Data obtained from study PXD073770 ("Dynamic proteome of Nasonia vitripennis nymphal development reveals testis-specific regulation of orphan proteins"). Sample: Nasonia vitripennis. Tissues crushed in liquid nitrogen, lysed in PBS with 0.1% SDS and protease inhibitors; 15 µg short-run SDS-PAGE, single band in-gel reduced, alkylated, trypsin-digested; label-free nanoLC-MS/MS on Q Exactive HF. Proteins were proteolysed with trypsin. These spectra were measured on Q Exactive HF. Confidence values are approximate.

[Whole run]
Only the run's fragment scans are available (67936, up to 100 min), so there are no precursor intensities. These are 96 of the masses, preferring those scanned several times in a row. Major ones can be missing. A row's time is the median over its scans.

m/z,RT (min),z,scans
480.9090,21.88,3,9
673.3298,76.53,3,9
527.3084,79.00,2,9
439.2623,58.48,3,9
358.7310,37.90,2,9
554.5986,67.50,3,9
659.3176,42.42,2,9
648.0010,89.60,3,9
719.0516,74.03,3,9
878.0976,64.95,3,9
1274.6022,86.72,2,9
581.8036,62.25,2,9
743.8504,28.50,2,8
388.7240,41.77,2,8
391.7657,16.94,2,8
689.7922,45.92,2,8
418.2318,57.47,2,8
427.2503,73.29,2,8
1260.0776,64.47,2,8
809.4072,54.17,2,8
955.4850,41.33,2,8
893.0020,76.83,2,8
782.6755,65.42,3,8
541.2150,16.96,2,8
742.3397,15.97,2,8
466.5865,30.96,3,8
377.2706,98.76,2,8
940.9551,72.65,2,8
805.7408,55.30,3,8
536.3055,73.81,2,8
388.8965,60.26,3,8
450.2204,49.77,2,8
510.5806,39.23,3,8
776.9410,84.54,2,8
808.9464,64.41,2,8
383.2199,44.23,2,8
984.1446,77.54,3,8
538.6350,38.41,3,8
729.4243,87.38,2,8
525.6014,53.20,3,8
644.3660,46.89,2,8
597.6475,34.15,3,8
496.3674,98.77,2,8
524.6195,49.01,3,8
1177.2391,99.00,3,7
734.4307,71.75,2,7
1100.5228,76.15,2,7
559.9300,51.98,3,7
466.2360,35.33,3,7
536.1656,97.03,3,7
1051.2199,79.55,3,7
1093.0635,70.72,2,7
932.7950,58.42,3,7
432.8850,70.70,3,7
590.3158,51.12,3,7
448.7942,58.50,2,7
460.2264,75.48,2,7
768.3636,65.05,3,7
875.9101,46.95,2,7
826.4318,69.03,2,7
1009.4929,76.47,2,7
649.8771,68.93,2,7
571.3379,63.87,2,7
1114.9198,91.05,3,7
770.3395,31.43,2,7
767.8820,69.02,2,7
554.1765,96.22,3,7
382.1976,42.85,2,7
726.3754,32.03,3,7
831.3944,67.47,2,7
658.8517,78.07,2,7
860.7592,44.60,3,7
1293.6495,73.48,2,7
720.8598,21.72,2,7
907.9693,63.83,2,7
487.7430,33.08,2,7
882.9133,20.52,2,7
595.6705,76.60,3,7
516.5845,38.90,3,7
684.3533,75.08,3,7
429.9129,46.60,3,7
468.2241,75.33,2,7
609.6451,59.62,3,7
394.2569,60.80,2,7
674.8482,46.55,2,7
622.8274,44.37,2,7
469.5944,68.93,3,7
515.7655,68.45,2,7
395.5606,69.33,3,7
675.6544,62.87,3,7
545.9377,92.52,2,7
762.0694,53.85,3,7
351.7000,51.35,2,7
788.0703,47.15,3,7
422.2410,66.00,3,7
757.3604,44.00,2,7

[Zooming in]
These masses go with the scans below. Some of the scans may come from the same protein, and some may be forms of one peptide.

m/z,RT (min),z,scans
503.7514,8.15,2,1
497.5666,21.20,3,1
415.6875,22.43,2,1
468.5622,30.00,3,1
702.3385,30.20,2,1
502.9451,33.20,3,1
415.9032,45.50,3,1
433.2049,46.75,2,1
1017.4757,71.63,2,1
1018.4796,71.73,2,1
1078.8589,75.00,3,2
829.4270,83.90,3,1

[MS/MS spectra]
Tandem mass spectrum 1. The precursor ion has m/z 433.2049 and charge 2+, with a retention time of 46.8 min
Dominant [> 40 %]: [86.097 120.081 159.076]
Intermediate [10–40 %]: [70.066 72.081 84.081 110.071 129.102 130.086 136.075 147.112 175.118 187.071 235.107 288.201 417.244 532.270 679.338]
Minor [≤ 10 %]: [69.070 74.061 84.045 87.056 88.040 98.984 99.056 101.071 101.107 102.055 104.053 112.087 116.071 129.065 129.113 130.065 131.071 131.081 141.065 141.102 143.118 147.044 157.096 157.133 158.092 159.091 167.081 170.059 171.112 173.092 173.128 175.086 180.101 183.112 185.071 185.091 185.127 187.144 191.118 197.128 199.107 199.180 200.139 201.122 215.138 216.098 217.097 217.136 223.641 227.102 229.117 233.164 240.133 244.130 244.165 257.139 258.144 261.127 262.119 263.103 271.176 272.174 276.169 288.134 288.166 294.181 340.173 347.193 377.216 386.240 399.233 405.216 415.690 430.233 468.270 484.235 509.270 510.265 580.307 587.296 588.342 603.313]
Proposed peptide: DAFDEIR (confidence 0.99)
Peak annotations:
  175.12 y1
  288.20 y2
  417.24 y3
  532.27 y4
  679.34 y5
  340.17 y5^2
  187.07 b2
  158.09 y1-17
  271.18 y2-17
  399.23 y3-18
  88.04 a1
  159.08 a2
  235.11 int FD-28
  263.10 int FD
  84.05 immonium E-18
  86.10 immonium L/I
  102.06 immonium E
  112.09 immonium R-17
  120.08 immonium F
  129.11 immonium R

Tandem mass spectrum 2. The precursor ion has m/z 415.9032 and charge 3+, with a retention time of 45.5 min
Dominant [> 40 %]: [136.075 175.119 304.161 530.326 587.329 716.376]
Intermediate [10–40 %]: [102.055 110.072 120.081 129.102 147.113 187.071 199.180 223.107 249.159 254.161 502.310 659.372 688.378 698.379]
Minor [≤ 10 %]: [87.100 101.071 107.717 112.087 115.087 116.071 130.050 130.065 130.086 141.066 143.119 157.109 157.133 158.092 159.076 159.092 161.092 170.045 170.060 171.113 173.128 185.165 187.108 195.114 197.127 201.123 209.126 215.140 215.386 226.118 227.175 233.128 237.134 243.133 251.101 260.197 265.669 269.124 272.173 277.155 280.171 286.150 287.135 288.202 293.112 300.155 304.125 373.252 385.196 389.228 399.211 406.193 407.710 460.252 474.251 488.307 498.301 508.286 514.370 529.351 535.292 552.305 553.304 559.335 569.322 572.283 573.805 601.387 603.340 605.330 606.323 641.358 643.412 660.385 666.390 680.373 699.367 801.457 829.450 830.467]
Proposed peptide: RPYLGEIIER (confidence 0.99)
Peak annotations:
  175.12 y1
  304.16 y2
  209.13 y3^2
  530.33 y4
  265.67 y4^2
  659.37 y5
  254.16 b2
  587.33 b5
  716.38 b6
  829.45 b7
  157.11 y1-18
  158.09 y1-17
  286.15 y2-18
  287.14 y2-17
  641.36 y5-18
  698.38 y6-18
  699.37 y6-17
  237.13 b2-17
  399.21 b3-18
  569.32 b5-18
  389.23 a3
  559.34 a5
  688.38 a6
  801.46 a7
  143.12 int LG-28
  159.08 int GE-28
  171.11 int LG
  187.07 int GE
  199.18 int II-28
  215.14 int EI-28
  227.18 int II
  243.13 int EI
  249.16 int YL-28
  277.16 int YL
  300.16 int LGE
  102.06 immonium E
  112.09 immonium R-17
  136.08 immonium Y

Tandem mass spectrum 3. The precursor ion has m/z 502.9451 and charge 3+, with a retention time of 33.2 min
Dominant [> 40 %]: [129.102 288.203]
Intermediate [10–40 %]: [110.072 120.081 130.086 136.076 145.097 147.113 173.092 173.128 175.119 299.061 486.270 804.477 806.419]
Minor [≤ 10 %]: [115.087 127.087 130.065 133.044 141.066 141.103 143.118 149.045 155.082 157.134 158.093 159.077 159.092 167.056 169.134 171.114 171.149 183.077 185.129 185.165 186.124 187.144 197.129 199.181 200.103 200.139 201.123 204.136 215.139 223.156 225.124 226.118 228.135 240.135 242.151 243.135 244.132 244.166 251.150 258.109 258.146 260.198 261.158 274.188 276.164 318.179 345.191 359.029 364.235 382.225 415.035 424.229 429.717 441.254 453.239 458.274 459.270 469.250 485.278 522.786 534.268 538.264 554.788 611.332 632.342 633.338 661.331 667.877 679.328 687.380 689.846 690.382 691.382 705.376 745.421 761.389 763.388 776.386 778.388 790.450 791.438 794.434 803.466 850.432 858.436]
Proposed peptide: TALLHIHNM[Oxidation]ALTR (confidence 0.99)
Peak annotations:
  175.12 y1
  276.16 y2
  858.44 y7
  429.72 y7^2
  554.79 y9^2
  611.33 y10^2
  667.88 y11^2
  173.09 b2
  158.09 y1-17
  186.12 y3-18^2
  522.79 y9-64^2
  155.08 b2-18
  145.10 a2
  110.07 immonium H

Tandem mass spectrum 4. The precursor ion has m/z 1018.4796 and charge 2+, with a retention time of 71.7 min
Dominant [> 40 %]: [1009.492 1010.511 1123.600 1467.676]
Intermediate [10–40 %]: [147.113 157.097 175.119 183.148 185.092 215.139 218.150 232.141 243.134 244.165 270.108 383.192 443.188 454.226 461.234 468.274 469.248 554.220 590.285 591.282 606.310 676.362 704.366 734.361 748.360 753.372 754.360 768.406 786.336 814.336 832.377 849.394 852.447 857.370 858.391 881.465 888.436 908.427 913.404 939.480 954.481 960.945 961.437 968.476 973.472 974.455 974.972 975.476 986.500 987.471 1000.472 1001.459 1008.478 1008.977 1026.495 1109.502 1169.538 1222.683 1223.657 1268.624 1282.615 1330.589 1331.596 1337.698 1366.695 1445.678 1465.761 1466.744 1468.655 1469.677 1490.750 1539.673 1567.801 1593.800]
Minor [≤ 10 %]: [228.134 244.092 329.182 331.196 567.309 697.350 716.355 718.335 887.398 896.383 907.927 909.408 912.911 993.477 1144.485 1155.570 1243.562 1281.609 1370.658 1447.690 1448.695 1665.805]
Proposed peptide: LPGDIAHSVDEFYENEAK at M+2 (confidence 0.99)
Peak annotations:
  147.11 y1
  218.15 y2
  461.23 y4
  590.29 y5
  1144.49 y9
  1243.56 y10
  1330.59 y11
  960.95 y17^2
  383.19 b4
  567.31 b6
  704.37 b7
  1281.61 b12
  329.18 y3-18
  987.47 b10-18
  183.15 a2
  1008.48 precursor-18^2
  1008.98 precursor-17^2
  591.28 y5+i
  1282.62 b12+i
  1331.60 y11+i

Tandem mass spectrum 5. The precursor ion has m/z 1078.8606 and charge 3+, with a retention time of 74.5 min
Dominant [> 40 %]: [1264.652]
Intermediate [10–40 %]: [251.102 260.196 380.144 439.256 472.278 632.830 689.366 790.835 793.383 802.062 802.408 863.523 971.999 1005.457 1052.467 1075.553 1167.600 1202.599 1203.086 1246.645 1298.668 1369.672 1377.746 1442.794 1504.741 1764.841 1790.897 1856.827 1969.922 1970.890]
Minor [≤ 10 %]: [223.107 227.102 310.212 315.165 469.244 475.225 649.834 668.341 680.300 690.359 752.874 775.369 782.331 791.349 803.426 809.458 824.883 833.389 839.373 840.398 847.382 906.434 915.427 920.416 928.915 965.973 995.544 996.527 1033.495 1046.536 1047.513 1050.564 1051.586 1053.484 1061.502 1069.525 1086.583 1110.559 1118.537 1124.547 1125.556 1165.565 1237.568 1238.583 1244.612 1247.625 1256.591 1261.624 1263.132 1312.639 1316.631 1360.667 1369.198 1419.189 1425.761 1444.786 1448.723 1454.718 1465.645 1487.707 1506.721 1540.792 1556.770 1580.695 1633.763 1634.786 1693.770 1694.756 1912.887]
Proposed peptide: VNQDNC[Carbamidomethyl]QIQHLDDLYLPGDSVSHLPDIK at M+1 (confidence 0.90)
Peak annotations:
  260.20 y2
  472.28 y4
  809.46 y7
  995.54 y9
  1110.56 y10
  1167.60 y11
  1264.65 y12
  632.83 y12^2
  1377.75 y13
  689.37 y13^2
  1540.79 y14
  1465.65 b12
  1580.70 b13
  790.84 b13^2
  1693.77 b14
  847.38 b14^2
  1856.83 b15
  928.92 b15^2
  1969.92 b16
  1256.59 b22^2
  1487.71 b26^2
  1246.65 y12-18
  1247.63 y12-17
  782.33 b13-17^2
  920.42 b15-17^2
  1053.48 b18-18^2
  439.26 int LPDI

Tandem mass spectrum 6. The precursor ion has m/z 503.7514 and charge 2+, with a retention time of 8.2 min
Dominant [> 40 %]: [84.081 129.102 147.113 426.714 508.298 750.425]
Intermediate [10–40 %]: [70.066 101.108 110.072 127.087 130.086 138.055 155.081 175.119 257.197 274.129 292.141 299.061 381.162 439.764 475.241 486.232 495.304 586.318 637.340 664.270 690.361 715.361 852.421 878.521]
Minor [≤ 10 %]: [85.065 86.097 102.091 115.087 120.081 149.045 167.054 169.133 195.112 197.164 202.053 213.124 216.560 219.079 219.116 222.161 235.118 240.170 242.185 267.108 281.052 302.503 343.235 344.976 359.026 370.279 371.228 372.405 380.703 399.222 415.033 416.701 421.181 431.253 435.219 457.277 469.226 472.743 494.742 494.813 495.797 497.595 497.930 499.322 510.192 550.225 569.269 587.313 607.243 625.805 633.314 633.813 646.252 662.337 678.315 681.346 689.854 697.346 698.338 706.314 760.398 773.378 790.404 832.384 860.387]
Proposed peptide: GPHEEGGPVK (confidence 0.99)
Peak annotations:
  147.11 y1
  343.24 y3
  457.28 y5
  586.32 y6
  715.36 y7
  852.42 y8
  426.71 y8^2
  475.24 y9^2
  155.08 b2
  292.14 b3
  421.18 b4
  550.23 b5
  607.24 b6
  664.27 b7
  381.16 b8^2
  860.39 b9
  129.10 y1-18
  130.09 y1-17
  697.35 y7-18
  698.34 y7-17
  274.13 b3-18
  646.25 b7-18
  127.09 a2
  494.74 precursor-18^2
  70.07 immonium P
  84.08 immonium K-17
  101.11 immonium K
  110.07 immonium H
Another precursor seems to contribute: KKLEPHVR [z=2] - y1 175.12, b2 257.20, b3 370.28, b4 499.32, y4 508.30, y5 637.34, y6 750.43, y7 878.52

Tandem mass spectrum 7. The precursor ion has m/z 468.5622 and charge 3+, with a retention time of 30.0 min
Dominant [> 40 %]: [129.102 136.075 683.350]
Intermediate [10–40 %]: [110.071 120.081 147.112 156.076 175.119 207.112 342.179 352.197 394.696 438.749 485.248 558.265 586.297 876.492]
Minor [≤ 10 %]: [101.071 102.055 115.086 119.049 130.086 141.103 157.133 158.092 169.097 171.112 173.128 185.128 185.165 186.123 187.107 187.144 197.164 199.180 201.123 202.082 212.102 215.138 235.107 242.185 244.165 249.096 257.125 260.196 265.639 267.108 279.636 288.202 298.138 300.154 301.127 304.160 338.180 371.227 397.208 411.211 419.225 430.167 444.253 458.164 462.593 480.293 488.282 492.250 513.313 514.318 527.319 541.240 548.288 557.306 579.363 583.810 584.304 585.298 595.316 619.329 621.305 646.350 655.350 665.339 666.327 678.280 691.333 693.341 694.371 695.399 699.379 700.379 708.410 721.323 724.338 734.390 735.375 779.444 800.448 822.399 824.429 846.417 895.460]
Proposed peptide: KYEHYPTFYR (confidence 0.99)
Peak annotations:
  175.12 y1
  338.18 y2
  485.25 y3
  586.30 y4
  683.35 y5
  342.18 y5^2
  846.42 y6
  558.27 b4
  279.64 b4^2
  721.32 b5
  158.09 y1-17
  665.34 y5-18
  666.33 y5-17
  541.24 b4-17
  102.06 immonium E
  110.07 immonium H
  120.08 immonium F
  136.08 immonium Y
Another precursor seems to contribute: KIADVPAEVKPVH [z=3] - y1 156.08, b2 242.19, y3 352.20, y4 480.29, b5 527.32, y5 579.36, y7 779.44, y8 876.49

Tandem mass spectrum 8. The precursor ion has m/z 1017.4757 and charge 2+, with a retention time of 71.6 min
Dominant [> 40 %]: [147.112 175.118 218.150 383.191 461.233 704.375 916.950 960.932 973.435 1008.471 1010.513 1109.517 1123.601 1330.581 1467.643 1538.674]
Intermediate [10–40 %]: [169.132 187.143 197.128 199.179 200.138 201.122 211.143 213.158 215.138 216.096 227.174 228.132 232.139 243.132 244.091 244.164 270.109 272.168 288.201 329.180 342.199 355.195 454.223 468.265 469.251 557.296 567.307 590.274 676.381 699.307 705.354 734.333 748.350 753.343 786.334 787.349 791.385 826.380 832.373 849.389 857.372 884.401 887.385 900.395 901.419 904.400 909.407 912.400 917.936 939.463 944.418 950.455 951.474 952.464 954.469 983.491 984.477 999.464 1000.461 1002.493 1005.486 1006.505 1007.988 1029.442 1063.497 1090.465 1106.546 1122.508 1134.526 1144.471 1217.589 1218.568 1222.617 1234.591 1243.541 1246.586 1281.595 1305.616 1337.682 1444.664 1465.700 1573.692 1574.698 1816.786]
Proposed peptide: LPGDIAHSVDEFYENEAK (confidence 0.99)
Peak annotations:
  147.11 y1
  218.15 y2
  461.23 y4
  590.27 y5
  753.34 y6
  900.40 y7
  1029.44 y8
  1144.47 y9
  1243.54 y10
  1330.58 y11
  1467.64 y12
  734.33 y12^2
  1538.67 y13
  826.38 y14^2
  912.40 y16^2
  960.93 y17^2
  211.14 b2
  383.19 b4
  567.31 b6
  704.38 b7
  791.39 b8
  1005.49 b10
  1134.53 b11
  1281.60 b12
  1444.66 b13
  1573.69 b14
  787.35 b14^2
  1816.79 b16
  944.42 b17^2
  200.14 y2-18
  201.12 y2-17
  329.18 y3-18
  355.20 a4
  1106.55 a11
  1008.47 precursor-18^2
  216.10 int EN-28
  244.09 int EN
  270.11 int PGD
  454.22 int PGDIA
  1574.70 b14+i

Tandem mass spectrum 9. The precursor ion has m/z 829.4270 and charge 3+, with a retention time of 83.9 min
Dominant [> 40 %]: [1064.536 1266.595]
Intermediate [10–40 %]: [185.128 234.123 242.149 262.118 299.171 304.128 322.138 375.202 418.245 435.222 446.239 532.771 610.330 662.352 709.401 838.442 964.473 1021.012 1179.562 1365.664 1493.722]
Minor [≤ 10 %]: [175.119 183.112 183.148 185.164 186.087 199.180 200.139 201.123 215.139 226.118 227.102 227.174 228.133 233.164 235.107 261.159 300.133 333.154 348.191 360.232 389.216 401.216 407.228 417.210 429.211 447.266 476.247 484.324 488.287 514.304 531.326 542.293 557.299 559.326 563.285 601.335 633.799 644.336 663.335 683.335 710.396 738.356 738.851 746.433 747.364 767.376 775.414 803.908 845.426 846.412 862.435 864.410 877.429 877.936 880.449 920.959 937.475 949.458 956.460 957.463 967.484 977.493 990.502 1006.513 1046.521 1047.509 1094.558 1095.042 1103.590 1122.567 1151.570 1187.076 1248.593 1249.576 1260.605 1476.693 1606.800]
Proposed peptide: LANFISSFLQVSDPEEVYSGKR (confidence 0.99)
Peak annotations:
  175.12 y1
  360.23 y3
  447.27 y4
  610.33 y5
  709.40 y6
  838.44 y7
  967.48 y8
  1064.54 y9
  532.77 y9^2
  1179.56 y10
  1266.60 y11
  633.80 y11^2
  1365.66 y12
  683.34 y12^2
  1493.72 y13
  747.36 y13^2
  1606.80 y14
  803.91 y14^2
  920.96 y16^2
  964.47 y17^2
  1021.01 y18^2
  1094.56 y19^2
  1151.57 y20^2
  185.13 b2
  299.17 b3
  446.24 b4
  559.33 b5
  880.45 b8
  1046.52 y9-18
  1047.51 y9-17
  1248.59 y11-18
  1249.58 y11-17
  1476.69 y13-17
  738.36 y13-18^2
  738.85 y13-17^2
  429.21 b4-17
  542.29 b5-17
  1103.59 b10-18
  418.25 a4
  531.33 a5
  183.11 int IS-18
  186.09 int AN
  200.14 int QV-28
  201.12 int IS
  227.10 int PE
  228.13 int QV
  233.16 int FI-28
  234.12 int NF-28
  235.11 int SF
  242.15 int LQ
  261.16 int FI
  262.12 int NF
  304.13 int SSF-18
  322.14 int SSF
  333.15 int ANF
  348.19 int FIS
  375.20 int NFI
  389.22 int FLQ
  435.22 int FISS
  476.25 int SFLQ
  488.29 int FLQV

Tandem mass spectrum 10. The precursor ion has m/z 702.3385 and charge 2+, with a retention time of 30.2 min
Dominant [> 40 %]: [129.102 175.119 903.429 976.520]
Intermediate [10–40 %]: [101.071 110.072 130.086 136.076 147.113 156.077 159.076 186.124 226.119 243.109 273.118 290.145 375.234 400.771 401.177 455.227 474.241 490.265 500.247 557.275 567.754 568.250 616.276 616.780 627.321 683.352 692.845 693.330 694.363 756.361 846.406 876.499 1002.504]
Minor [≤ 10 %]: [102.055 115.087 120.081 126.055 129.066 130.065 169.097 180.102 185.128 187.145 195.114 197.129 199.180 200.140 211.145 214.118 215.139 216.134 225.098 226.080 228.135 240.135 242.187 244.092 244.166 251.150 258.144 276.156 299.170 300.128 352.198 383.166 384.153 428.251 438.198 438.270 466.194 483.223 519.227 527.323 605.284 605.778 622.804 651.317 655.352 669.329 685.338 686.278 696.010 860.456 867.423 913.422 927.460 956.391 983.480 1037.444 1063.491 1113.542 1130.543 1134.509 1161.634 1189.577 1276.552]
Proposed peptide: TGNQVFEHDSLR at M+1 (confidence 0.90)
Peak annotations:
  175.12 y1
  375.23 y3
  490.27 y4
  627.32 y5
  756.36 y6
  903.43 y7
  1002.50 y8
  1130.54 y9
  622.80 y10^2
  651.32 y11^2
  159.08 b2
  273.12 b3
  401.18 b4
  500.25 b5
  913.42 b8
  1113.54 y9-17
  557.28 y9-17^2
  383.17 b4-18
  384.15 b4-17
  483.22 b5-17
  605.78 b11-18^2
  693.33 precursor-17^2
  200.14 int QV-28
  228.14 int QV
  243.11 int NQ
  300.13 int GNQ
  101.07 immonium Q
  102.06 immonium E
  110.07 immonium H
  120.08 immonium F

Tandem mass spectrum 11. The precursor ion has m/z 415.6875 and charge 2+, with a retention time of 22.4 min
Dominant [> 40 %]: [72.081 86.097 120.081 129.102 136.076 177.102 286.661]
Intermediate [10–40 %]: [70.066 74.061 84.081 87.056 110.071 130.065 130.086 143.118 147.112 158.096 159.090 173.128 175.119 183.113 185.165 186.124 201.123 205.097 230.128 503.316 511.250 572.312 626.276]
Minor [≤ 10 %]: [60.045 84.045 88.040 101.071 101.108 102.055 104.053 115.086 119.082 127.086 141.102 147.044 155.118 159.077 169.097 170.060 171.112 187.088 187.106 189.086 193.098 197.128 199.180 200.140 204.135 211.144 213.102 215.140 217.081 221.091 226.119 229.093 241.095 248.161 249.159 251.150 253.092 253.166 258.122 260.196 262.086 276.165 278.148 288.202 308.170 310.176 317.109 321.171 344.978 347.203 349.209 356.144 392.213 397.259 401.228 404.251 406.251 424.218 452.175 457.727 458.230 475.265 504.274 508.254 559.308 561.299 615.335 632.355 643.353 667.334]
Proposed peptide: GFDSGGYK (confidence 0.99)
Peak annotations:
  147.11 y1
  310.18 y2
  424.22 y4
  511.25 y5
  626.28 y6
  205.10 b2
  129.10 y1-18
  130.09 y1-17
  187.09 b2-18
  177.10 a2
  317.11 int DSGG
  60.05 immonium S
  84.08 immonium K-17
  88.04 immonium D
  101.11 immonium K
  120.08 immonium F
  136.08 immonium Y

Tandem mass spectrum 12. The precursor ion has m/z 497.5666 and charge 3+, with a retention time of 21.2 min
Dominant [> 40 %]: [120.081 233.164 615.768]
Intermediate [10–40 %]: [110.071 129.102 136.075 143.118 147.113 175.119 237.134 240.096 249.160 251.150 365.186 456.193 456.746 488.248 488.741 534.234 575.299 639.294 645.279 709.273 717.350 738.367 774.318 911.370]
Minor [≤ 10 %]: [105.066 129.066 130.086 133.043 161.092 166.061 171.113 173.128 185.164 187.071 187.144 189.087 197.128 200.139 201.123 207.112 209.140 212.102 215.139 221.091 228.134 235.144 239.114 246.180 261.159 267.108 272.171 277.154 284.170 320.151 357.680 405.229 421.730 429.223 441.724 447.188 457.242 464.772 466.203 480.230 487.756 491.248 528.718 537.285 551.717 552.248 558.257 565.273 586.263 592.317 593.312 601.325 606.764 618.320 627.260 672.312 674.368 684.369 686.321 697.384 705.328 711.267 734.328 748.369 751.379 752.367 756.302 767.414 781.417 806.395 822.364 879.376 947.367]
Proposed peptide: FIYGVHESNC[Carbamidomethyl]HK (confidence 0.99)
Peak annotations:
  147.11 y1
  284.17 y2
  645.28 y5
  774.32 y6
  911.37 y7
  456.19 y7^2
  534.23 y9^2
  615.77 y10^2
  672.31 y11^2
  261.16 b2
  129.10 y1-18
  130.09 y1-17
  627.26 y5-18
  756.30 y6-18
  447.19 y7-18^2
  606.76 y10-18^2
  233.16 a2
  209.14 int VH-28
  221.09 int YG
  237.13 int VH
  239.11 int HE-28
  249.16 int IY-28
  267.11 int HE
  277.15 int IY
  110.07 immonium H
  120.08 immonium F
  133.04 immonium C(cam)
  136.08 immonium Y

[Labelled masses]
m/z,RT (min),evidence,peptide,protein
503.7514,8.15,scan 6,GPHEEGGPVK,GPR158/179 extracellular domain-containing protein (A0A7M7G419)
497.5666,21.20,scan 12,FIYGVHESNC[Carbamidomethyl]HK,GPR158/179 extracellular domain-containing protein (A0A7M7G419)
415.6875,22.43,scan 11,GFDSGGYK,GPR158/179 extracellular domain-containing protein (A0A7M7G419)
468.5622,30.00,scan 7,KYEHYPTFYR,GPR158/179 extracellular domain-containing protein (A0A7M7G419)
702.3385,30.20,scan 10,TGNQVFEHDSLR at M+1,SRP54-type proteins GTP-binding domain-containing protein (A0A7M7HHA1)
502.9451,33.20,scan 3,TALLHIHNM[Oxidation]ALTR,GPR158/179 extracellular domain-containing protein (A0A7M7G419)
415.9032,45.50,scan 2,RPYLGEIIER,GPR158/179 extracellular domain-containing protein (A0A7M7G419)
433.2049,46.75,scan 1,DAFDEIR,GPR158/179 extracellular domain-containing protein (A0A7M7G419)
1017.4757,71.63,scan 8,LPGDIAHSVDEFYENEAK,GPR158/179 extracellular domain-containing protein (A0A7M7G419)
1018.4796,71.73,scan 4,LPGDIAHSVDEFYENEAK at M+2,GPR158/179 extracellular domain-containing protein (A0A7M7G419)
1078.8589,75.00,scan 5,VNQDNC[Carbamidomethyl]QIQHLDDLYLPGDSVSHLPDIK at M+1,GPR158/179 extracellular domain-containing protein (A0A7M7G419)
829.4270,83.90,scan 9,LANFISSFLQVSDPEEVYSGKR,GPR158/179 extracellular domain-containing protein (A0A7M7G419)

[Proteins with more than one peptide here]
- Scans 1, 2, 3, 4, 5, 6, 7, 8, 9, 11 and 12: 10 peptides of GPR158/179 extracellular domain-containing protein (100118177, A0A7M7G419). These scans cover residues 47-53, 59-86, 98-110, 271-280, 392-401, 467-478, 486-503, 508-529, 641-650 and 741-748 of its 819 residues.